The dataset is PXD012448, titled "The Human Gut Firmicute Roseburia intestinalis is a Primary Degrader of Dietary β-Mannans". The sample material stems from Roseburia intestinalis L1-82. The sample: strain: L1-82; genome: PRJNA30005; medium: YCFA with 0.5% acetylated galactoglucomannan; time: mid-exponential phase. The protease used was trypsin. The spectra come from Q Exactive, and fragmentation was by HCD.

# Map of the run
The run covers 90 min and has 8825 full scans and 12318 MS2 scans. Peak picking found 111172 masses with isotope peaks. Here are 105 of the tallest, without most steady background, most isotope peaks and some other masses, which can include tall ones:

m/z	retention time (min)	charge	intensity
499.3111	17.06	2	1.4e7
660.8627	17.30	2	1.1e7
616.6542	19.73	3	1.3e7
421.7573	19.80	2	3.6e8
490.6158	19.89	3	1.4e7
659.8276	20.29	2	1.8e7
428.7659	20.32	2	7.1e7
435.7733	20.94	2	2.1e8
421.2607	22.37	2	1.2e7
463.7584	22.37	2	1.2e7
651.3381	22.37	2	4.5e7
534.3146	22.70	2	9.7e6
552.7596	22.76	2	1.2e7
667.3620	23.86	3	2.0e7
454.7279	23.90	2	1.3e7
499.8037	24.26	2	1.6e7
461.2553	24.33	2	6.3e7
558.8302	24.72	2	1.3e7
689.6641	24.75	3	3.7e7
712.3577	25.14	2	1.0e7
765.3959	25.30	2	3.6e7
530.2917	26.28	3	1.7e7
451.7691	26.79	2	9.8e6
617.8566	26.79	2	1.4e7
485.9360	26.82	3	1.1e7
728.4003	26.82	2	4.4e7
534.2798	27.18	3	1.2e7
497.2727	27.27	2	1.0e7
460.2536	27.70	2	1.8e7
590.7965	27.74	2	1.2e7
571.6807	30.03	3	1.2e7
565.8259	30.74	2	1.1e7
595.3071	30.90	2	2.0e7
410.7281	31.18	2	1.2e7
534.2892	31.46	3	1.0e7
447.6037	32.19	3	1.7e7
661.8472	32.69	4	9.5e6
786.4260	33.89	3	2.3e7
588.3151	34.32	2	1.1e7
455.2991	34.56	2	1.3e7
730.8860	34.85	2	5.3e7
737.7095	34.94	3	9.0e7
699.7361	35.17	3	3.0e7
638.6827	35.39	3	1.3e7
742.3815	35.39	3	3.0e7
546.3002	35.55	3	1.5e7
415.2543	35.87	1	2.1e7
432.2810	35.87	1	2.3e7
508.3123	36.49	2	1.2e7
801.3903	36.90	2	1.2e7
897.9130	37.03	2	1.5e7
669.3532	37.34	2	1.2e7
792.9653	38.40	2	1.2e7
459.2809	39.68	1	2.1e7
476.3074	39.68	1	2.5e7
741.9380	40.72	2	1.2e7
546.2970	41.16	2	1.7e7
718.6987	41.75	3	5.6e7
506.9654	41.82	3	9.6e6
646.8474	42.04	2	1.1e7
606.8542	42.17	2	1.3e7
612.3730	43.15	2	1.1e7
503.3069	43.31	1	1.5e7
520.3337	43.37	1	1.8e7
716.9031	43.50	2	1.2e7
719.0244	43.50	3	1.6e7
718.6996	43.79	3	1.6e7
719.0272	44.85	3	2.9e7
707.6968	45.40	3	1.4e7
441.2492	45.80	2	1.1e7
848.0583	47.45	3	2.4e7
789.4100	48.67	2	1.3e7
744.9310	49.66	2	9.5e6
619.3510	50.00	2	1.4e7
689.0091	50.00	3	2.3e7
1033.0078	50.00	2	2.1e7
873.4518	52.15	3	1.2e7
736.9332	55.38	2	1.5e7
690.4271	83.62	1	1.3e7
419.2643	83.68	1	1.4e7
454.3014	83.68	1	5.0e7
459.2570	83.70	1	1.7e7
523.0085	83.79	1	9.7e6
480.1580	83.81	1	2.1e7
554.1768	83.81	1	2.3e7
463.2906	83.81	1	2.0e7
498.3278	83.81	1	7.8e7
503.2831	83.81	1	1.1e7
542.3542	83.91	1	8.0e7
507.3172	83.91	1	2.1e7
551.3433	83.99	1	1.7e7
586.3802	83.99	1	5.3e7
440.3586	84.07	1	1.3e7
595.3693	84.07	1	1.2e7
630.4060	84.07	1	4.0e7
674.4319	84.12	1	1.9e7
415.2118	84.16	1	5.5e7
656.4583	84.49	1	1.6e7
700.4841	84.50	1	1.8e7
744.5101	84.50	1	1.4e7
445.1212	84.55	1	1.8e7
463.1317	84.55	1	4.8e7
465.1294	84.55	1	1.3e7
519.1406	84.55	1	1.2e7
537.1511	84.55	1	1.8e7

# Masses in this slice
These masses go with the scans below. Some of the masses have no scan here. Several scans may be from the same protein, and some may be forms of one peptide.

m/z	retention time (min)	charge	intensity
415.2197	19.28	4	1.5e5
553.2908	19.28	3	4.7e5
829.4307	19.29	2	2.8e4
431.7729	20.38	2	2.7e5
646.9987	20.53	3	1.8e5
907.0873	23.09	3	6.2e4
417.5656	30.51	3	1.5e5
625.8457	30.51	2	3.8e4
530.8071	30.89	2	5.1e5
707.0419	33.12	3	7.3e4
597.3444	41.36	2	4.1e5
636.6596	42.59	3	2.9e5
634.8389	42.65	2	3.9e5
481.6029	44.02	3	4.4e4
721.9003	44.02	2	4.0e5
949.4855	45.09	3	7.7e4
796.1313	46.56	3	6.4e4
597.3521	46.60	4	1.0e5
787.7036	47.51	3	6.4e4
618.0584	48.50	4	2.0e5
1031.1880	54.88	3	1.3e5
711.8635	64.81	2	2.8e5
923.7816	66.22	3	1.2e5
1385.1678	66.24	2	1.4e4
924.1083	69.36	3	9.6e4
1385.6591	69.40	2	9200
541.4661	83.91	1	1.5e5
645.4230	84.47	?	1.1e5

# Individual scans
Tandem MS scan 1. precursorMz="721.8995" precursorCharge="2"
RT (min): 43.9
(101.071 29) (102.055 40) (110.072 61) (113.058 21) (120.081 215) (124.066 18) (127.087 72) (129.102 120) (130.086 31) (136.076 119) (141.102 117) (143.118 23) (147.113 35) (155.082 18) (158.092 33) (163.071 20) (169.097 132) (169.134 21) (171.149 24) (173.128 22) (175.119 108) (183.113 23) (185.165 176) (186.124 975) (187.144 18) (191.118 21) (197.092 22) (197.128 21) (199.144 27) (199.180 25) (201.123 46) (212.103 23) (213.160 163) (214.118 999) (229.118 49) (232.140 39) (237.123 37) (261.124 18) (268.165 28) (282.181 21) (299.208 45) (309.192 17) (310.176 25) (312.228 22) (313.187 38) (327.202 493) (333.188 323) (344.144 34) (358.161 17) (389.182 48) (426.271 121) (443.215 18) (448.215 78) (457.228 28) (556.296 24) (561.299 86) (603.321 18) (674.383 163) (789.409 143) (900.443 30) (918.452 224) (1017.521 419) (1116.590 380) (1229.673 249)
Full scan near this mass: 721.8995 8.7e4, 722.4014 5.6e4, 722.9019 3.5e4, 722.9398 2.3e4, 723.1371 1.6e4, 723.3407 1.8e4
Explained peaks: 102.055: imm E, 158.092: y(1)-NH3, 171.149: VV-CO internal, 175.119: y(1), 185.165: VI-CO internal, 186.124: a(2), 197.092: b(2)-NH3, 199.144: VV internal, 201.123: VE-CO internal, 213.160: VI internal, 214.118: b(2), 229.118: VE internal, 232.140: y(2), 299.208: a(3), 309.192: b(3)-H2O, 310.176: b(3)-NH3, 312.228: VIV internal, 327.202: b(3), 333.188: y(3), 344.144: VED internal, 358.161: EDI internal, 426.271: b(4), 443.215: VVED internal, 448.215: y(4), 457.228: VEDI internal, 561.299: y(5), 674.383: y(6), 789.409: y(7), 900.443: y(8)-H2O, 918.452: y(8), 1017.521: y(9), 1116.590: y(10), 1229.673: y(11)
ID: NVIVVEDIIDTGR - very high, 99%
Protein: Hypoxanthine phosphoribosyltransferase (hpt, C7G8G3)

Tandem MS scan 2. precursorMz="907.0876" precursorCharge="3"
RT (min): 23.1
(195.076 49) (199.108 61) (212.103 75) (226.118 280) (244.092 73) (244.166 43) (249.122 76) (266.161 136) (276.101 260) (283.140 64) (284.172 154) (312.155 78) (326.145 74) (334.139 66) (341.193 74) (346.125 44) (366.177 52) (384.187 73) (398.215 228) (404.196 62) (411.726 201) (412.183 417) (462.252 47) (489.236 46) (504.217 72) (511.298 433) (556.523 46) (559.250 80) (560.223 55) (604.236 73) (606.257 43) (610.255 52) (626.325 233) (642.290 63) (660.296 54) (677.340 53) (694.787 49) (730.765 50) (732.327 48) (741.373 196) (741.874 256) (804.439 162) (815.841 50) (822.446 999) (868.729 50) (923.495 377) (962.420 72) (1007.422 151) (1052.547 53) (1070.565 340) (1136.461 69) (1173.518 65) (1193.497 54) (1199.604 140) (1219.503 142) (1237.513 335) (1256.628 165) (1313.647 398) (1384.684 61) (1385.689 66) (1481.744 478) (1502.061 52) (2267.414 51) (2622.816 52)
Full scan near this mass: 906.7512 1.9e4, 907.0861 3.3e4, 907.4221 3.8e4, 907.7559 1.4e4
Explained peaks: 199.108: TP internal, 212.103: b(2)-CH4SO, 226.118: PAG internal, 244.092: GGE internal, 249.122: FT internal, 266.161: y(2)-H2O, 276.101: b(2), 283.140: PAGG internal, 284.172: y(2), 312.155: PVD internal, 326.145: PNN internal, 334.139: GEF internal, 341.193: y(3), 346.125: DET internal, 398.215: y(4), 404.196: b(3), 411.726: y(8)^2, 412.183: PAGGE internal, 462.252: y(9)^2, 504.217: b(8)^2, 511.298: y(5), 559.250: PAGGEF internal, 560.223: b(9)-NH3^2, 604.236: PNNYD internal, 610.255: b(10)-H2O^2, 626.325: y(6), 694.787: b(12)-NH3^2, 741.373: y(15)^2, 741.874: y(15)^2 iso1, 804.439: y(8)-H2O, 815.841: b(15)-H2O^2, 822.446: y(8), 923.495: y(9), 1007.422: b(8), 1052.547: y(10)-H2O, 1070.565: y(10), 1136.461: b(9), 1173.518: b(10)-CH4SO, 1199.604: y(11), 1219.503: b(10)-H2O, 1237.513: b(10), 1256.628: y(12), 1313.647: y(13), 1384.684: y(14), 1385.689: y(14) iso1, 1481.744: y(15)
ID: M(+15.99)QKPNNYDETPAGGEFTPVDLGGHK as its M+1 isotope - very high, 99%
Protein: SSB (RIL182_02276, C7GC33)

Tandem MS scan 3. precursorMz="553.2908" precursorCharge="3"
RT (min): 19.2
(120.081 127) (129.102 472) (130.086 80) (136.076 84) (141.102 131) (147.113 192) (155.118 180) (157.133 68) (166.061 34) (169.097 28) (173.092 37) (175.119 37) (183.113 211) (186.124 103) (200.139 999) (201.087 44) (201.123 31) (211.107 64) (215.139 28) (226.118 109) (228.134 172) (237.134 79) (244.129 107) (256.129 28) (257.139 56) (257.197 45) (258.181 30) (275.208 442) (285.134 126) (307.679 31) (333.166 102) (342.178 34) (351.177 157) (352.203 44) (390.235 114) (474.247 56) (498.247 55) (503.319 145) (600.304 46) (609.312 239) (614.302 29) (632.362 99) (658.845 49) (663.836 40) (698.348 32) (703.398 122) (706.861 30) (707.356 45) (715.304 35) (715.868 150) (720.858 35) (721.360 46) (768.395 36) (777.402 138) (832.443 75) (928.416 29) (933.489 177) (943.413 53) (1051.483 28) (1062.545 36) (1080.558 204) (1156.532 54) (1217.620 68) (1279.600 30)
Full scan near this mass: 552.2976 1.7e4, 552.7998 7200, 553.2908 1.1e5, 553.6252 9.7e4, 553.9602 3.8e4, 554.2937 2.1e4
Explained peaks: 120.081: imm F, 129.102: y(1)-H2O, 130.086: y(1)-NH3, 147.113: y(1), 173.092: EA-CO internal, 200.139: a(2), 201.087: EA internal, 211.107: b(2)-NH3, 228.134: b(2), 237.134: VH internal, 244.129: DK internal, 257.139: HF-CO internal, 257.197: y(2)-H2O, 258.181: y(2)-NH3, 275.208: y(2), 285.134: HF internal, 307.679: y(5)-H2O^2, 342.178: b(3), 351.177: NVH internal, 352.203: y(6)^2, 390.235: y(3), 498.247: NVHF internal, 503.319: y(4), 600.304: y(10)-H2O^2, 609.312: y(10)^2, 632.362: y(5), 658.845: y(11)^2, 703.398: y(6), 706.861: y(12)-H2O^2, 707.356: b(6)-H2O, 715.868: y(12)^2, 832.443: y(7), 933.489: y(8), 1062.545: y(9)-H2O, 1080.558: y(9), 1217.620: y(10)
ID: NINVHFTEAEIDKK - very high, 99%
Protein: Hypoxanthine phosphoribosyltransferase (hpt, C7G8G3)

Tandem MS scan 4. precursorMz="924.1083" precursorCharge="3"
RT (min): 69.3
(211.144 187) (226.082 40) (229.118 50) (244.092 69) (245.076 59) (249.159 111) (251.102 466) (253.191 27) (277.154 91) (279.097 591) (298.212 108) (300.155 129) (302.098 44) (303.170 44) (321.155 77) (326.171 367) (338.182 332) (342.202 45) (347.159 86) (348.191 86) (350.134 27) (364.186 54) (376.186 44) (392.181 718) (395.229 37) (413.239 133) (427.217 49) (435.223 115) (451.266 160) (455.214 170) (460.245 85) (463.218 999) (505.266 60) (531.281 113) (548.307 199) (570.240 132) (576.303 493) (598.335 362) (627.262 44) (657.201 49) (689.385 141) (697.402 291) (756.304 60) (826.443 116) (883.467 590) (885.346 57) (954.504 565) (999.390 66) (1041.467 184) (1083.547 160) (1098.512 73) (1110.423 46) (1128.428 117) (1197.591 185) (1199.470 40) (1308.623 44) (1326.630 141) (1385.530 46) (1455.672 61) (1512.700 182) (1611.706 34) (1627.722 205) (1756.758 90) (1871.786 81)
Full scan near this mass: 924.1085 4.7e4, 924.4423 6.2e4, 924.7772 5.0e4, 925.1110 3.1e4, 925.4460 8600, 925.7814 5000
Explained peaks: 211.144: LP internal, 226.082: EN-H2O internal, 229.118: LD internal, 244.092: EN internal, 245.076: DE internal, 249.159: YI-CO internal, 251.102: a(2), 277.154: YI internal, 279.097: b(2), 298.212: IAL internal, 302.098: EN(+0.98)G internal, 321.155: y(2)-NH3, 326.171: PLD internal, 338.182: y(2), 348.191: YIA internal, 364.186: a(3), 376.186: EVF internal, 392.181: b(3), 435.223: a(4), 451.266: y(3), 455.214: PLDE internal, 463.218: b(4), 548.307: a(5), 570.240: PLDEN(+0.98) internal, 576.303: b(5), 598.335: y(4), 627.262: PLDEN(+0.98)G internal, 689.385: b(6), 697.402: y(5), 826.443: y(6), 883.467: y(7), 954.504: y(8), 1041.467: y(18)^2, 1083.547: y(9), 1197.591: y(10), 1308.623: y(11)-H2O, 1326.630: y(11), 1455.672: y(12), 1512.700: y(13), 1627.722: y(14), 1756.758: y(15), 1871.786: y(16)
ID: DYIALLPLDEN(+0.98)GEENEAGEVFIYR - very high, 99%
Protein: Uncharacterized protein (ROSINTL182_07413, C7GBX8)

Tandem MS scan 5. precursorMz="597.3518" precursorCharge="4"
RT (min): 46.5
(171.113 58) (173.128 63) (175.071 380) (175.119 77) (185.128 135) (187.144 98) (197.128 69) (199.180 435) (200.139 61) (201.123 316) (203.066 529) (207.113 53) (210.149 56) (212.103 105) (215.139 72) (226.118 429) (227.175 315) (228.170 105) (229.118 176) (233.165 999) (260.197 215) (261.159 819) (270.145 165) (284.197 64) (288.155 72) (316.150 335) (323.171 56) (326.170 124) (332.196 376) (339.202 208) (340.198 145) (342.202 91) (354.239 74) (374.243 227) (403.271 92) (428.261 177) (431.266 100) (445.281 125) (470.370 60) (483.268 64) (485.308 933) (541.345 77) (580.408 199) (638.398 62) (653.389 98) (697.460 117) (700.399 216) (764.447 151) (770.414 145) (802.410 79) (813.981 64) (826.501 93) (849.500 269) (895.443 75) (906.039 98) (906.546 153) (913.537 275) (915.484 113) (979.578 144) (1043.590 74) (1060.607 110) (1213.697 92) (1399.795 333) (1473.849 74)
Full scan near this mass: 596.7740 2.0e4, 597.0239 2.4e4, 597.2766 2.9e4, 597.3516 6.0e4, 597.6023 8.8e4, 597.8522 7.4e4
Explained peaks: 175.071: a(2), 203.066: b(2), 260.197: y(2), 284.197: LAV internal, 288.155: a(3), 316.150: b(3), 332.196: FLA internal, 339.202: LPQ internal, 340.198: KPN internal, 342.202: DIL internal, 374.243: ILF internal, 431.266: FLAV internal, 445.281: LFLA internal, 485.308: y(4), 653.389: y(17)^3, 697.460: y(6), 700.399: y(12)^2, 764.447: y(13)^2, 813.981: y(14)^2, 826.501: y(7), 849.500: y(15)^2, 906.039: y(16)^2, 906.546: y(16)^2 iso1, 913.537: y(8), 979.578: y(17)^2, 1060.607: y(9), 1399.795: y(12), 1473.849: b(13)
ID: SDILFLAVKPNKFSEVLPQIK - very high, 99%
Protein: Pyrroline-5-carboxylate reductase (proC, C7G757)

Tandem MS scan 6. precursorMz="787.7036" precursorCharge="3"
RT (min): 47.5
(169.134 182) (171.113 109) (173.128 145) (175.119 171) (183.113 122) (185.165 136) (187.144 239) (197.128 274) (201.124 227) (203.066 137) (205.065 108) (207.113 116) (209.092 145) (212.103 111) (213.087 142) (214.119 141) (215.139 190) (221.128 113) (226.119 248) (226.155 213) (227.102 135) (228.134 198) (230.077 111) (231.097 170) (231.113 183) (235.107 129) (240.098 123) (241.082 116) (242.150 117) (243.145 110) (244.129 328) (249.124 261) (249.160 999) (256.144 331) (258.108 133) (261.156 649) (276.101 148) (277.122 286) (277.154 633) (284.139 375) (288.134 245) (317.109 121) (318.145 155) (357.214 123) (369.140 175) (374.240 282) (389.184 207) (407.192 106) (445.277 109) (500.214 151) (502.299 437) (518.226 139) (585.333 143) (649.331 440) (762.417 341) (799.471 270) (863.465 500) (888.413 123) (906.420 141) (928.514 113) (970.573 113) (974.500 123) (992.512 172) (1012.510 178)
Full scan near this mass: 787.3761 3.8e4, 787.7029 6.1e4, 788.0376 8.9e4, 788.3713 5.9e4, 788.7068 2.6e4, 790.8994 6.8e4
Explained peaks: no assignments
ID: no reliable match

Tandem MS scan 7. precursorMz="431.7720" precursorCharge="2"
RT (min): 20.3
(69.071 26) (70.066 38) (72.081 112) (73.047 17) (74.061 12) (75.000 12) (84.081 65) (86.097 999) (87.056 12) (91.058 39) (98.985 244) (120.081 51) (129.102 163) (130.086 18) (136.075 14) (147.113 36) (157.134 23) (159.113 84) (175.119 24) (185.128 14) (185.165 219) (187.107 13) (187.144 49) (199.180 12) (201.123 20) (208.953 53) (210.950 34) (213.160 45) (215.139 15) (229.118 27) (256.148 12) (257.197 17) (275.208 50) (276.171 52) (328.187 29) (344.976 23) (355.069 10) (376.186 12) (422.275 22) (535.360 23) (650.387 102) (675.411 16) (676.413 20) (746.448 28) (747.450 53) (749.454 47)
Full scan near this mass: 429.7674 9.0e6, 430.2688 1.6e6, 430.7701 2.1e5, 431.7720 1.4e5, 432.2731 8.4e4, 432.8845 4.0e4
Explained peaks: 72.081: imm V, 84.081: imm K-NH3, 86.097: imm L/I, 120.081: imm F, 129.102: y(1)-H2O, 130.086: y(1)-NH3, 147.113: y(1), 201.123: a(2), 229.118: b(2), 257.197: y(2)-H2O, 275.208: y(2), 328.187: b(3), 535.360: y(4), 749.454: y(6)
ID: LDVFLKK - high, 90%
Protein: Restriction endonuclease subunit R (GMD50_14400, A0A6L6L748)

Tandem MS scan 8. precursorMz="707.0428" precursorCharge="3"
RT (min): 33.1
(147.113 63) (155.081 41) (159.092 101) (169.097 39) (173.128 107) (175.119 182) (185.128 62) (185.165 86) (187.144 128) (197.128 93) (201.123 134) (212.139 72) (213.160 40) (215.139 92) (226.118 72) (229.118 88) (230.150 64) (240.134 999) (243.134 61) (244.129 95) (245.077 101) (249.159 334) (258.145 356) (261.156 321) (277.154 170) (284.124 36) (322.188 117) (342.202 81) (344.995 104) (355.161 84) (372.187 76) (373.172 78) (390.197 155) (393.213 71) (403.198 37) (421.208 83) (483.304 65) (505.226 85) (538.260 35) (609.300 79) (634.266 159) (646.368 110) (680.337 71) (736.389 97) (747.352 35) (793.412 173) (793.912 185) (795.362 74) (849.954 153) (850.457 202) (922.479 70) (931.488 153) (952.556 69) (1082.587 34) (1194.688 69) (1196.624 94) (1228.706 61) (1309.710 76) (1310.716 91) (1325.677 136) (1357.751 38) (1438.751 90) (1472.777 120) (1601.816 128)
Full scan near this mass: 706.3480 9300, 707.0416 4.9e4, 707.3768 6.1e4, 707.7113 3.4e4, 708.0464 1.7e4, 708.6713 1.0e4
Explained peaks: 155.081: PG internal, 173.128: SI-CO internal, 187.144: TL-CO internal, 197.128: TL-H2O internal, 201.123: SI internal, 215.139: TL internal, 230.150: a(3), 240.134: b(3)-H2O, 243.134: IE internal, 244.129: y(2)-NH3, 245.077: ED internal, 249.159: IY-CO internal, 258.145: b(3), 261.156: y(2), 277.154: IY internal, 372.187: y(3)-H2O, 373.172: y(3)-NH3, 390.197: y(3), 393.213: a(4), 403.198: b(4)-H2O, 421.208: b(4), 483.304: LNVR internal, 505.226: y(4), 634.266: y(5), 736.389: y(13)^2, 747.352: y(6), 793.412: y(14)^2, 793.912: y(14)^2 iso1, 849.954: y(15)^2, 850.457: y(15)^2 iso1, 922.479: y(16)-H2O^2, 931.488: y(16)^2
ID: GSIYLNVRPGTLTIEDEKN - very high, 99%
Protein: Uncharacterized protein (ROSINTL182_09604, C7GI32)

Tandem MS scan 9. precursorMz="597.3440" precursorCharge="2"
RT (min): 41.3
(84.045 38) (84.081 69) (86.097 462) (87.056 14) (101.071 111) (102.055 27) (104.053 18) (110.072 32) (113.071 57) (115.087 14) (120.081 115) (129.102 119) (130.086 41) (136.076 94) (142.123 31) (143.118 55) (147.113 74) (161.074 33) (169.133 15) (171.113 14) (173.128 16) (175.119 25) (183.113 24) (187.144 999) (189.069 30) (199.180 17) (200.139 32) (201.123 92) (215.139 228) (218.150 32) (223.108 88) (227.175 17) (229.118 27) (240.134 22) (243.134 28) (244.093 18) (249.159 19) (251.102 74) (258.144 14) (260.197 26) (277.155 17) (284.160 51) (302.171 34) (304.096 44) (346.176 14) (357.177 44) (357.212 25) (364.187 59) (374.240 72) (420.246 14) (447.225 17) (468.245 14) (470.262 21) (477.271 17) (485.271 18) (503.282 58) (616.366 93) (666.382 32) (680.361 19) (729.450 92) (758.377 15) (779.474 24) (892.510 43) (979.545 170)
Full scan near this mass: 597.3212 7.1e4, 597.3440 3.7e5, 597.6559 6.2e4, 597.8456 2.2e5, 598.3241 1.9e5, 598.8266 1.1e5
Explained peaks: 84.045: imm E-H2O, 84.081: imm K-NH3, 86.097: imm L/I, 87.056: imm N, 102.055: imm E, 129.102: y(1)-H2O, 130.086: y(1)-NH3, 136.076: imm Y, 147.113: y(1), 173.128: LS-CO internal, 183.113: LS-H2O internal, 187.144: a(2), 199.180: LL-CO internal, 201.123: LS internal, 215.139: b(2), 223.108: SY-CO internal, 227.175: LL internal, 243.134: LE internal, 244.093: EN internal, 249.159: YL-CO internal, 251.102: SY internal, 260.197: y(2), 277.155: YL internal, 284.160: b(3)-H2O, 302.171: b(3), 346.176: LSY-H2O internal, 357.177: LEN internal, 357.212: y(3)-NH3, 364.187: LSY internal, 374.240: y(3), 447.225: b(4)-H2O, 470.262: LLEN internal, 477.271: LSYL internal, 485.271: y(4)-H2O, 503.282: y(4), 616.366: y(5), 729.450: y(6), 892.510: y(7), 979.545: y(8)
ID: TLSYLLENLK - very high, 99%
Protein: Hypoxanthine phosphoribosyltransferase (hpt, C7G8G3)

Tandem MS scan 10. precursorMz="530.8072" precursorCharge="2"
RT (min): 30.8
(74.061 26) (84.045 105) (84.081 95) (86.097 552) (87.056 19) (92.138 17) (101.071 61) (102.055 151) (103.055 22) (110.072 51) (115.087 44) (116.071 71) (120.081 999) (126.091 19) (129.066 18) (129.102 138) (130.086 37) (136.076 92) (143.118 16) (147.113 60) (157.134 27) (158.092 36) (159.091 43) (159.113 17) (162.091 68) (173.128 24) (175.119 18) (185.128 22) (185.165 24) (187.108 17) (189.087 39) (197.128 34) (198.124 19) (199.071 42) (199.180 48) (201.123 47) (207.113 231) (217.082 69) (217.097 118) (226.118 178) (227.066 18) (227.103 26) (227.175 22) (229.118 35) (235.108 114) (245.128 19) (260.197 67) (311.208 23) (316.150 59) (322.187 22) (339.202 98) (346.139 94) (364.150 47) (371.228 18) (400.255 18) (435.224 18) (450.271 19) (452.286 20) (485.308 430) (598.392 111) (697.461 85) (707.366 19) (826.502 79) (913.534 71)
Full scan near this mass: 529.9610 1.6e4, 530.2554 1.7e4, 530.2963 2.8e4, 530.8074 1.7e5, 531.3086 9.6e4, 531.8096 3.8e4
Against scan 5, the neutral mass is about 1325.78 Da lighter. Recurring here: scan 5's y(2), y(4), y(6), y(7) and y(8).
Explained peaks: 84.045: imm E-H2O, 84.081: imm K-NH3, 86.097: imm L/I, 101.071: imm Q, 102.055: imm E, 120.081: imm F, 129.102: y(1)-H2O, 130.086: y(1)-NH3, 147.113: y(1), 189.087: SE-CO internal, 198.124: PQ-CO internal, 199.071: SE-H2O internal, 201.123: EV-CO internal, 207.113: a(2), 217.082: SE internal, 217.097: b(2)-H2O, 226.118: PQ internal, 229.118: EV internal, 235.108: b(2), 260.197: y(2), 316.150: SEV internal, 339.202: LPQ internal, 346.139: b(3)-H2O, 364.150: b(3), 371.228: y(3)-NH3, 452.286: LPQI internal, 485.308: y(4), 598.392: y(5), 697.461: y(6), 826.502: y(7), 913.534: y(8)
ID: FSEVLPQIK - very high, 99%
Protein: Pyrroline-5-carboxylate reductase (proC, C7G757)

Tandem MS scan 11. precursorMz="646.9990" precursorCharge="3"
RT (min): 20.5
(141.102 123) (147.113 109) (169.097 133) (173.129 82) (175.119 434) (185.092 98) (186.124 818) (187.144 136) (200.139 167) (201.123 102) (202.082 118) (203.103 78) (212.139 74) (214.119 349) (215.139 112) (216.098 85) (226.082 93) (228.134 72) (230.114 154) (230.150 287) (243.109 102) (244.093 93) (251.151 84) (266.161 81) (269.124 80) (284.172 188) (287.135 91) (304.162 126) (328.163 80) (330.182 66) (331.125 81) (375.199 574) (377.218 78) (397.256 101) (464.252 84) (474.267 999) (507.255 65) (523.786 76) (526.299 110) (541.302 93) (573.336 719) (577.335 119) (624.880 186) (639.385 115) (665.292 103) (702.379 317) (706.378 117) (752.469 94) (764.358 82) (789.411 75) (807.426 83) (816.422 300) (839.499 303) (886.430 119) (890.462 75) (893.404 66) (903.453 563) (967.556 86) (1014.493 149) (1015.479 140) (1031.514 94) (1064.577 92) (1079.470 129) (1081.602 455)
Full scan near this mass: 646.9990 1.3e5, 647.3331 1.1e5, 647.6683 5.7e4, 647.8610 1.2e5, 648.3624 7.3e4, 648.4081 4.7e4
Explained peaks: 173.129: SI-CO internal, 175.119: y(1), 185.092: TT-H2O internal, 201.123: SI internal, 202.082: SN internal, 203.103: TT internal, 212.139: b(2)-H2O, 216.098: QS internal, 226.082: NE-H2O internal, 230.114: TQ internal, 230.150: b(2), 244.093: NE internal, 287.135: y(2)-NH3, 304.162: y(2), 331.125: SNE internal, 375.199: y(3), 377.218: b(3), 464.252: b(4), 474.267: y(4), 507.255: y(9)-H2O^2, 573.336: y(5), 577.335: b(5), 702.379: y(6), 706.378: b(6), 789.411: b(7)-H2O, 807.426: b(7), 816.422: y(7), 886.430: y(8)-NH3, 890.462: b(8)-H2O, 903.453: y(8), 1014.493: y(9)-NH3, 1031.514: y(9)
ID: TKFSIETTQSNEVVAER - very high, 99%
Protein: Pyrroline-5-carboxylate reductase (proC, C7G757)

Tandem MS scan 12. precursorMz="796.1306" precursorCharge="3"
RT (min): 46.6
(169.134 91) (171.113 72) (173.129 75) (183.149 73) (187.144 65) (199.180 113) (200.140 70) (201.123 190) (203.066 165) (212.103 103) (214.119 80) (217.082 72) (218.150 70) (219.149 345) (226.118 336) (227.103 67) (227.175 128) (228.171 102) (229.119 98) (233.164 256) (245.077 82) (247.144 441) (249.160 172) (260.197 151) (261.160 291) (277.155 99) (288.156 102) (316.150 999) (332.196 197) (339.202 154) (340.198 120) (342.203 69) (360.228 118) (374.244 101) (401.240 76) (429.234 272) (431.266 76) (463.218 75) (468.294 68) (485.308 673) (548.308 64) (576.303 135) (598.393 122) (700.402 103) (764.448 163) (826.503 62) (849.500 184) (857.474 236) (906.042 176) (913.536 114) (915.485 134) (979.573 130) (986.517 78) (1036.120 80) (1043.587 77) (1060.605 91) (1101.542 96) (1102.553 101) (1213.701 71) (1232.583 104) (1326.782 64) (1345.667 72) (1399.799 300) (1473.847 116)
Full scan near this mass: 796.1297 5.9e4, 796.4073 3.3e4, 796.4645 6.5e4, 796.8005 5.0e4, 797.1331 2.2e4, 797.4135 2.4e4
The same neutral mass as scan 5, at another charge and at about the same time. The peaks in common include scan 5's y(8), y(9), y(12), y(12)^2, y(13)^2, y(15)^2, y(16)^2 and y(17)^2.
Explained peaks: 171.113: AV internal, 199.180: IL-CO internal, 201.123: DI-CO internal, 203.066: b(2), 212.103: PN internal, 217.082: SE internal, 226.118: PQ internal, 227.175: IL internal, 228.171: VK internal, 229.119: DI internal, 233.164: LF-CO internal, 260.197: y(2), 261.160: LF internal, 288.156: a(3), 316.150: b(3), 332.196: FLA internal, 339.202: LPQ internal, 340.198: KPN internal, 342.203: DIL internal, 374.244: ILF internal, 401.240: a(4), 429.234: b(4), 431.266: FLAV internal, 463.218: FSEV internal, 468.294: KPNK internal, 485.308: y(4), 548.308: a(5), 576.303: b(5), 598.393: y(5), 700.402: y(12)^2, 764.448: y(13)^2, 826.503: y(7), 849.500: y(15)^2, 906.042: y(16)^2, 913.536: y(8), 979.573: y(17)^2, 1036.120: y(18)^2, 1060.605: y(9), 1326.782: b(12), 1399.799: y(12), 1473.847: b(13)
ID: SDILFLAVKPNKFSEVLPQIK - very high, 99%
Protein: Pyrroline-5-carboxylate reductase (proC, C7G757)

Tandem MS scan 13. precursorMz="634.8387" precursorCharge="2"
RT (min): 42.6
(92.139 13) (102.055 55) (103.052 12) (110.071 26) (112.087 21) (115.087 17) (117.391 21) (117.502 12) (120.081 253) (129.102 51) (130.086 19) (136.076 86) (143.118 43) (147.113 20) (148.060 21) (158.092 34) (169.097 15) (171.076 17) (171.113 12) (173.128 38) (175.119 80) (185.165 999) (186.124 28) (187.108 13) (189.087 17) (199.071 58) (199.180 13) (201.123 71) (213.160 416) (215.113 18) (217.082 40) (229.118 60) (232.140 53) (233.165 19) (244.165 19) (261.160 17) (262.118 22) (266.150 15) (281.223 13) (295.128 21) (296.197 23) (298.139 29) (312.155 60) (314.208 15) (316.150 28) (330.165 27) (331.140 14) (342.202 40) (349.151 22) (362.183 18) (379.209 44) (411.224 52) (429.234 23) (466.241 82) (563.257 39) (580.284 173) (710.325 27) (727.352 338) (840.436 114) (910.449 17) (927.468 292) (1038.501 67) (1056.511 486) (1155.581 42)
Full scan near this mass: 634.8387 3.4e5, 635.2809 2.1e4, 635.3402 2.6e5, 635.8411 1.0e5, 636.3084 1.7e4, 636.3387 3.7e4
Explained peaks: 102.055: imm E, 112.087: imm R-NH3, 120.081: imm F, 158.092: y(1)-NH3, 173.128: SL-CO internal, 175.119: y(1), 185.165: a(2), 189.087: ES-CO internal, 199.071: ES-H2O internal, 201.123: SL internal, 213.160: b(2), 215.113: y(2)-NH3, 217.082: ES internal, 229.118: VE internal, 232.140: y(2), 233.165: LF-CO internal, 261.160: LF internal, 262.118: FN internal, 298.139: VES-H2O internal, 312.155: ESL-H2O internal, 314.208: a(3), 316.150: VES internal, 330.165: ESL internal, 331.140: FNS-H2O internal, 342.202: b(3), 349.151: FNS internal, 362.183: y(3)-NH3, 379.209: y(3), 411.224: b(4)-H2O, 429.234: b(4), 466.241: y(4), 563.257: y(5)-NH3, 580.284: y(5), 710.325: y(6)-NH3, 727.352: y(6), 840.436: y(7), 910.449: y(8)-NH3, 927.468: y(8), 1038.501: y(9)-H2O, 1056.511: y(9), 1155.581: y(10)
ID: LVESLFNSFGR - very high, 99%
Protein: Pyrroline-5-carboxylate reductase (proC, C7G757)

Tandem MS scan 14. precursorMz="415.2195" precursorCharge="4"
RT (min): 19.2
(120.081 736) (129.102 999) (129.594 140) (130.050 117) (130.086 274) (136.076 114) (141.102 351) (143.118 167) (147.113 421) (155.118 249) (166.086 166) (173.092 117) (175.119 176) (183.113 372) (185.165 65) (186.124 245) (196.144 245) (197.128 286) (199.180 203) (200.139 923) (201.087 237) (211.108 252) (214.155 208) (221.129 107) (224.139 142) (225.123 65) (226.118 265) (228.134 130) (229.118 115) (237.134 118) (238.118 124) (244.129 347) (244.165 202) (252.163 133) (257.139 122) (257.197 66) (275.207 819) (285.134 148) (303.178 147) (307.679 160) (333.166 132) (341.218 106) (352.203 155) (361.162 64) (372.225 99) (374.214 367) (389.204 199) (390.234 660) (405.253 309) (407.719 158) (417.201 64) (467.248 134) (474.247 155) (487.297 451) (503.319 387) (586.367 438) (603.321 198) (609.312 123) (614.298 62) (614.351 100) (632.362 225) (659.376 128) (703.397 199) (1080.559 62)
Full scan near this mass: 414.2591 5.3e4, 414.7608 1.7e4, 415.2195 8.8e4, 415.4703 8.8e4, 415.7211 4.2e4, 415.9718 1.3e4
Same neutral mass as scan 3, in a different charge state and at about the same time. Shared peaks include that scan's y(2), y(3), y(4), y(5), y(6), y(6)^2, y(9) and y(10)^2.
Explained peaks: 120.081: imm F, 129.102: y(1)-H2O, 129.594: y(2)-NH3^2, 130.086: y(1)-NH3, 147.113: y(1), 173.092: EA-CO internal, 200.139: a(2), 201.087: EA internal, 211.108: b(2)-NH3, 228.134: b(2), 229.118: ID internal, 237.134: VH internal, 244.129: DK internal, 252.163: y(4)^2, 257.139: HF-CO internal, 257.197: y(2)-H2O, 275.207: y(2), 285.134: HF internal, 307.679: y(5)-H2O^2, 352.203: y(6)^2, 372.225: y(3)-H2O, 390.234: y(3), 407.719: y(7)-H2O^2, 467.248: y(8)^2, 503.319: y(4), 609.312: y(10)^2, 614.351: y(5)-H2O, 632.362: y(5), 703.397: y(6), 1080.559: y(9)
ID: NINVHFTEAEIDKK - very high, 99%
Protein: Hypoxanthine phosphoribosyltransferase (hpt, C7G8G3)

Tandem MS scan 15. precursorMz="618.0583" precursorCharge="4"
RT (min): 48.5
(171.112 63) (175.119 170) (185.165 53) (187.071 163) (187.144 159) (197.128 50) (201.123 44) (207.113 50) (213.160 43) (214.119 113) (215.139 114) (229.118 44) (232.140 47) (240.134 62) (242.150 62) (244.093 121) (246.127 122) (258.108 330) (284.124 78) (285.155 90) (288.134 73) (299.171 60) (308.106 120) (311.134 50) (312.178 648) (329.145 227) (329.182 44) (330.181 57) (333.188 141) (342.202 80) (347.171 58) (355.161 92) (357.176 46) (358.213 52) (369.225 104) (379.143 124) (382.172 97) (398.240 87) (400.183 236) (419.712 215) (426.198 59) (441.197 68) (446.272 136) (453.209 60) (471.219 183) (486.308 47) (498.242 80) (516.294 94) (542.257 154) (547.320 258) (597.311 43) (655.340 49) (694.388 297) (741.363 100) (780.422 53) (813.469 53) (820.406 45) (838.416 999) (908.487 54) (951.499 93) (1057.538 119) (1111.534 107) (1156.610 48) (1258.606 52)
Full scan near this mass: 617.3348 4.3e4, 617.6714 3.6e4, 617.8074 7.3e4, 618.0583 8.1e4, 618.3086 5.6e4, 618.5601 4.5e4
Explained peaks: no assignments
ID: unknown

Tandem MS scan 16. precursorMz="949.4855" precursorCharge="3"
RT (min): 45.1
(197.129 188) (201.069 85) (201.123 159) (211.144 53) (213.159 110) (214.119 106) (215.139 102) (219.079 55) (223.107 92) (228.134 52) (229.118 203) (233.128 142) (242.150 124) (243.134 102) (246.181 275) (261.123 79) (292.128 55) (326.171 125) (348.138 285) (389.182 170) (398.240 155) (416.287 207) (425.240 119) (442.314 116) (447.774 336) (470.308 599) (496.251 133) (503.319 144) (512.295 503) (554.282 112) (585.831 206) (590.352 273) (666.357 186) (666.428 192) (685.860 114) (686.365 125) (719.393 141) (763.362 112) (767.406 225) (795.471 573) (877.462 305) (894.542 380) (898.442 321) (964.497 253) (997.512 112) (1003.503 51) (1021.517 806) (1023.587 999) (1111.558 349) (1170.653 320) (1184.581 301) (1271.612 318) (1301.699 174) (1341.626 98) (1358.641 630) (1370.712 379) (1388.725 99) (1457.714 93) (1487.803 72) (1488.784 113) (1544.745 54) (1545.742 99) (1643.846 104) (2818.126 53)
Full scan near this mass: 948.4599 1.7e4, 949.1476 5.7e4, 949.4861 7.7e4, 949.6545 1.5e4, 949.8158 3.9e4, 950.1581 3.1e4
Explained peaks: 197.129: VP internal, 201.069: MS-H2O internal, 201.123: TV internal, 213.159: IV internal, 215.139: IT internal, 219.079: MS internal, 229.118: VE internal, 246.181: y(2), 326.171: PVE internal, 398.240: b(7)^2, 416.287: y(4), 425.240: VPVE internal, 442.314: a(4), 447.774: b(8)^2, 470.308: b(4), 503.319: y(5), 512.295: b(9)^2, 554.282: PVEVE internal, 585.831: b(10)^2, 590.352: y(6), 666.428: b(6), 685.860: b(12)-H2O^2, 686.365: b(12)-H2O^2 iso1, 719.393: y(7), 795.471: b(7), 877.462: y(9), 894.542: b(8), 964.497: y(10), 1003.503: y(11)-H2O, 1021.517: y(11), 1023.587: b(9), 1170.653: b(10), 1184.581: y(12), 1271.612: y(13), 1301.699: b(11), 1341.626: y(14)-NH3, 1358.641: y(14), 1370.712: b(12)-H2O, 1388.725: b(12), 1457.714: y(15), 1487.803: b(13), 1544.745: y(16), 1545.742: y(16) iso1, 1643.846: b(15)-H2O
ID: RITVPVEVEFMSVSSYGSGTESSGIVK as its M+1 isotope - very high, 99%
Protein: Hypoxanthine phosphoribosyltransferase (hpt, C7G8G3)

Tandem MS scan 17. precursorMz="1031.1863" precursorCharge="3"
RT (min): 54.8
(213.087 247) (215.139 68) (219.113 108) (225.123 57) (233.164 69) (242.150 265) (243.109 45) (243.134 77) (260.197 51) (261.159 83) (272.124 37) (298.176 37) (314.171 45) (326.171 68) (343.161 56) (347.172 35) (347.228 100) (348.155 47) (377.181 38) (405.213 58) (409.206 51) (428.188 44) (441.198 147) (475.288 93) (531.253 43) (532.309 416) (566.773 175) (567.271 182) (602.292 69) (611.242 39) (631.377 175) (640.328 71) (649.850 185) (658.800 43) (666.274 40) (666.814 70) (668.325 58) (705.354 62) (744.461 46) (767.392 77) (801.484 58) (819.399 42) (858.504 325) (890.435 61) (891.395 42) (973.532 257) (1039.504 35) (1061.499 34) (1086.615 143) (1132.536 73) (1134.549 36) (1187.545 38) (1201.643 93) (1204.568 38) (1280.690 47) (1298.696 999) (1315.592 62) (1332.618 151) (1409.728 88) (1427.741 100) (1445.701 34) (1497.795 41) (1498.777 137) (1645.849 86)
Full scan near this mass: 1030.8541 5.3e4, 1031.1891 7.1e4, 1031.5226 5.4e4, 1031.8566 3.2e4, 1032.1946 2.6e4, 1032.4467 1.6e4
Explained peaks: no assignments
ID: none found
Some peaks fit a peptide that may have been co-isolated: IQYGGSVNAGNAAELFAQPDIDGGLVGGASLK (3+, m/z 1030.53): 242.150: b(2), 260.197: y(2), 347.228: y(3), 405.213: b(3), 475.288: y(5), 532.309: y(6), 631.377: y(7), 705.354: b(7), 744.461: y(8), 801.484: y(9), 819.399: b(8), 858.504: y(10), 890.435: b(9), 973.532: y(11), 1061.499: b(11), 1086.615: y(12), 1132.536: b(12), 1201.643: y(13), 1298.696: y(14), 1332.618: b(14), 1445.701: b(15), 1497.795: y(16)

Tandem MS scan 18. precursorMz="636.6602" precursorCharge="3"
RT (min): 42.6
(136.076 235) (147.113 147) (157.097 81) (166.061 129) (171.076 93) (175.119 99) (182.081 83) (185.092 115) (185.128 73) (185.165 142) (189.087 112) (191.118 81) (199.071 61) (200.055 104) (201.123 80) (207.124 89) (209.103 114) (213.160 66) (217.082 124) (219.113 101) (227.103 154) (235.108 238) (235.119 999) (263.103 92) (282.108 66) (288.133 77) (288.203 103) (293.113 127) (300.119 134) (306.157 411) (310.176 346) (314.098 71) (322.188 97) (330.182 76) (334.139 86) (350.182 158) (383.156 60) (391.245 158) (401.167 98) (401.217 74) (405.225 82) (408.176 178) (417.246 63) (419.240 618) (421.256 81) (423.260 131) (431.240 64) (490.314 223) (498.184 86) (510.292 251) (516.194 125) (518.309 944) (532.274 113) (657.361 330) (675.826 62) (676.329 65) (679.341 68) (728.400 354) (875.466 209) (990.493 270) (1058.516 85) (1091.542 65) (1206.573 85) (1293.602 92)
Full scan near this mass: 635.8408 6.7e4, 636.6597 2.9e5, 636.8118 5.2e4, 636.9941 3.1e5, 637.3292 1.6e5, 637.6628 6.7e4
Explained peaks: no assignments
ID: unassigned

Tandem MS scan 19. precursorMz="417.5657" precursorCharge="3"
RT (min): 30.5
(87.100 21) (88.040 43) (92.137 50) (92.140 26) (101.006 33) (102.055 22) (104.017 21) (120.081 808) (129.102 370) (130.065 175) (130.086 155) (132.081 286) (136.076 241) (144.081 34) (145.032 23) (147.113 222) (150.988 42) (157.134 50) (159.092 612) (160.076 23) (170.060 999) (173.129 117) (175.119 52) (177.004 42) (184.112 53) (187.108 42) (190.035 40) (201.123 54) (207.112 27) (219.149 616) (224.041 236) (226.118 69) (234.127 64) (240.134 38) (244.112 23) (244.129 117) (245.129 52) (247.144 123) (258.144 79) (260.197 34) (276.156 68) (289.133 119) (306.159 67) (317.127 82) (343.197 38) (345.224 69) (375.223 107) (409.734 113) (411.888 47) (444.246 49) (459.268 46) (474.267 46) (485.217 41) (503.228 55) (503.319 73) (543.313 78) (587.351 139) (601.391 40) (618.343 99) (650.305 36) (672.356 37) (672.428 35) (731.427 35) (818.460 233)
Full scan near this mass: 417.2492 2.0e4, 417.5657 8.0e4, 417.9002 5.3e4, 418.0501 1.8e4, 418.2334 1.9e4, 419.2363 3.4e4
Explained peaks: 88.040: imm D, 102.055: imm E, 120.081: imm F, 129.102: y(1)-H2O, 130.086: y(1)-NH3, 147.113: y(1), 159.092: imm W, 258.144: y(2)-H2O, 276.156: y(2), 306.159: a(2), 343.197: DKV internal, 375.223: y(3), 409.734: y(7)^2, 411.888: prec-NH3^3, 444.246: SLDK internal, 459.268: y(8)^2, 503.319: y(4), 618.343: y(5), 731.427: y(6), 818.460: y(7)
ID: WFVSLDKVEK - very high, 99%
Protein: SSB (RIL182_02276, C7GC33)

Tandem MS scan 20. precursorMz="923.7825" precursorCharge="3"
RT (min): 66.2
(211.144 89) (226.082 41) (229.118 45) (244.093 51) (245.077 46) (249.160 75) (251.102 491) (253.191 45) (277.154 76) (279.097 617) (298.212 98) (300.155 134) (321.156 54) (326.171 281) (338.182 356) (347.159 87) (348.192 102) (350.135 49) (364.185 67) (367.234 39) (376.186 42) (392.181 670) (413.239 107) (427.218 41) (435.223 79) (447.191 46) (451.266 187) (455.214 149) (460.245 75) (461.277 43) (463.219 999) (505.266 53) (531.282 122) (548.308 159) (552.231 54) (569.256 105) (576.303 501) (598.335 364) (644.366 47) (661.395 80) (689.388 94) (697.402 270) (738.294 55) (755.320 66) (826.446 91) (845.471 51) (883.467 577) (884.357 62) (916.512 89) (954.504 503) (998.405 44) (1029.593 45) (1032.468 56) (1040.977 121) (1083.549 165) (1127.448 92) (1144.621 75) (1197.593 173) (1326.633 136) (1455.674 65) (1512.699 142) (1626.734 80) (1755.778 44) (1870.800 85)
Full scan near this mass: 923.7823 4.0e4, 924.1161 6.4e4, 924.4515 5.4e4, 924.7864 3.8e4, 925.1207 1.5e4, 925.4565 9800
Compared with scan 4, the neutral mass is about 0.98 Da lighter. The peaks in common include that scan's y(6), y(7), y(8), y(9), y(10), y(11), y(12) and y(13). Moved by the same mass, divided by the ion's charge: that scan's y(14) to 1626.734, y(15) to 1755.778, y(16) to 1870.800, y(18)^2 to 1040.977.
Explained peaks: 211.144: LP internal, 226.082: EN-H2O internal, 229.118: LD internal, 244.093: EN internal, 245.077: DE internal, 249.160: YI-CO internal, 251.102: a(2), 277.154: YI internal, 279.097: b(2), 298.212: IAL internal, 321.156: y(2)-NH3, 326.171: PLD internal, 338.182: y(2), 348.192: YIA internal, 364.185: a(3), 376.186: EVF internal, 392.181: b(3), 435.223: a(4), 451.266: y(3), 455.214: PLDE internal, 461.277: YIAL internal, 463.219: b(4), 548.308: a(5), 569.256: PLDEN internal, 576.303: b(5), 598.335: y(4), 661.395: a(6), 689.388: b(6), 697.402: y(5), 826.446: y(6), 883.467: y(7), 954.504: y(8), 1032.468: y(18)-NH3^2, 1040.977: y(18)^2, 1083.549: y(9), 1197.593: y(10), 1326.633: y(11), 1455.674: y(12), 1512.699: y(13), 1626.734: y(14), 1755.778: y(15), 1870.800: y(16)
ID: DYIALLPLDENGEENEAGEVFIYR - very high, 99%
Protein: Uncharacterized protein (ROSINTL182_07413, C7GBX8)

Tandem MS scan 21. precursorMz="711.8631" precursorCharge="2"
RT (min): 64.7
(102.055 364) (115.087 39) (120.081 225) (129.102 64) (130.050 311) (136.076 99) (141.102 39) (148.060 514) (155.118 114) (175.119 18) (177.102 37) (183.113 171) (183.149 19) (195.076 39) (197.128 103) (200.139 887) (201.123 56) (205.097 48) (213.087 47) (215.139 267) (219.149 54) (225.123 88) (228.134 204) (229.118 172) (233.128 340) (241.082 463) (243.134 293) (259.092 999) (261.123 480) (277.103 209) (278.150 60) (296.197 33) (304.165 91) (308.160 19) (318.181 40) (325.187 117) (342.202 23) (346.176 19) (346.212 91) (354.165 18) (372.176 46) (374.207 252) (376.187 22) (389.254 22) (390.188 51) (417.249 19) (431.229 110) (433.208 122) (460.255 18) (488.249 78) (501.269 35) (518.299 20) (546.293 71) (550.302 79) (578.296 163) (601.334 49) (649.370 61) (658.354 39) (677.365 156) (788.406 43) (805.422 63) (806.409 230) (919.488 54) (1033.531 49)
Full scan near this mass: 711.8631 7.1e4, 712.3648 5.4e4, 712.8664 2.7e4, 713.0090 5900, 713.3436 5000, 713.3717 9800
Explained peaks: 102.055: imm E, 120.081: imm F, 130.050: y(1)-H2O, 136.076: imm Y, 148.060: y(1), 177.102: GF-CO internal, 200.139: a(2), 201.123: VE-CO internal, 205.097: GF internal, 215.139: EI-CO internal, 225.123: EI-H2O internal, 228.134: b(2), 229.118: VE internal, 233.128: PY-CO internal, 243.134: EI internal, 259.092: y(2)-H2O, 261.123: PY internal, 277.103: y(2), 304.165: GFV internal, 308.160: b(3)-NH3, 318.181: IGF internal, 325.187: b(3), 342.202: VEI internal, 372.176: y(3)-H2O, 374.207: LPY internal, 376.187: FVE internal, 390.188: y(3), 417.249: IGFV internal, 431.229: PYIG internal, 433.208: GFVE internal, 460.255: a(4), 488.249: b(4), 578.296: PYIGF internal, 601.334: b(5), 658.354: b(6), 677.365: PYIGFV internal, 805.422: b(7), 1033.531: b(9)
ID: NLPYIGFVEIEE - very high, 99%
Protein: Hypoxanthine phosphoribosyltransferase (hpt, C7G8G3)

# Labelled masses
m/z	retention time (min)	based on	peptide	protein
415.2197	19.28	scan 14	NINVHFTEAEIDKK	hpt
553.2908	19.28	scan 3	NINVHFTEAEIDKK	hpt
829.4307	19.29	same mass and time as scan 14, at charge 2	NINVHFTEAEIDKK	hpt
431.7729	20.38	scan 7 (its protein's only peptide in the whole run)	LDVFLKK	Restriction endonuclease subunit R (A0A6L6L748) (rests on one peptide)
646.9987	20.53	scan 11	TKFSIETTQSNEVVAER	proC
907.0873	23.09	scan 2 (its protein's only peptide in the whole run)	M(+15.99)QKPNNYDETPAGGEFTPVDLGGHK as its M+1 isotope	SSB (C7GC33) (rests on one peptide)
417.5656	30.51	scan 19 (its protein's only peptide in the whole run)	WFVSLDKVEK	SSB (C7GC33) (rests on one peptide)
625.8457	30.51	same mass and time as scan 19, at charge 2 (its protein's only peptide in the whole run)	WFVSLDKVEK	SSB (C7GC33) (rests on one peptide)
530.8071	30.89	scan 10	FSEVLPQIK	proC
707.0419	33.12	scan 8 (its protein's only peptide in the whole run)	GSIYLNVRPGTLTIEDEKN	Uncharacterized protein (C7GI32) (rests on one peptide)
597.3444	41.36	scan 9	TLSYLLENLK	hpt
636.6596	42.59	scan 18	unknown	-
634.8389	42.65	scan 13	LVESLFNSFGR	proC
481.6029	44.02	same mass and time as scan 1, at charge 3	NVIVVEDIIDTGR	hpt
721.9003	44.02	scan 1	NVIVVEDIIDTGR	hpt
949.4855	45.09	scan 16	RITVPVEVEFMSVSSYGSGTESSGIVK as its M+1 isotope	hpt
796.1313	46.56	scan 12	SDILFLAVKPNKFSEVLPQIK	proC
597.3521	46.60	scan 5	SDILFLAVKPNKFSEVLPQIK	proC
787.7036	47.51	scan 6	unknown	-
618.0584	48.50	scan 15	unknown	-
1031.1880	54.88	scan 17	unknown	-
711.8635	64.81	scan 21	NLPYIGFVEIEE	hpt
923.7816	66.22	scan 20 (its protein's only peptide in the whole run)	DYIALLPLDENGEENEAGEVFIYR	Uncharacterized protein (C7GBX8) (rests on one peptide)
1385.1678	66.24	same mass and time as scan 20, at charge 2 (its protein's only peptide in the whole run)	DYIALLPLDENGEENEAGEVFIYR	Uncharacterized protein (C7GBX8) (rests on one peptide)
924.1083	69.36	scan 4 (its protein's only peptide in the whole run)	DYIALLPLDEN(+0.98)GEENEAGEVFIYR	Uncharacterized protein (C7GBX8) (rests on one peptide)
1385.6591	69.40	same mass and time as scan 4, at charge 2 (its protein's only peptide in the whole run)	DYIALLPLDEN(+0.98)GEENEAGEVFIYR	Uncharacterized protein (C7GBX8) (rests on one peptide)
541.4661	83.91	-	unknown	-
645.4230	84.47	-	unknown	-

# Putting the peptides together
- Scans 1, 3, 9, 14, 16 and 21: 5 peptides of Hypoxanthine phosphoribosyltransferase (hpt, C7G8G3). These scans cover residues 5-18, 54-80, 93-115 and 165-176 of its 176 residues.
- Scans 2 and 19: 2 peptides of SSB (RIL182_02276, C7GC33). These scans cover residues 1-25 and 148-157 of its 204 residues.
- Scans 5, 10, 11, 12 and 13: 4 peptides of Pyrroline-5-carboxylate reductase (proC, C7G757). These scans cover residues 87-124 and 185-195 of its 308 residues.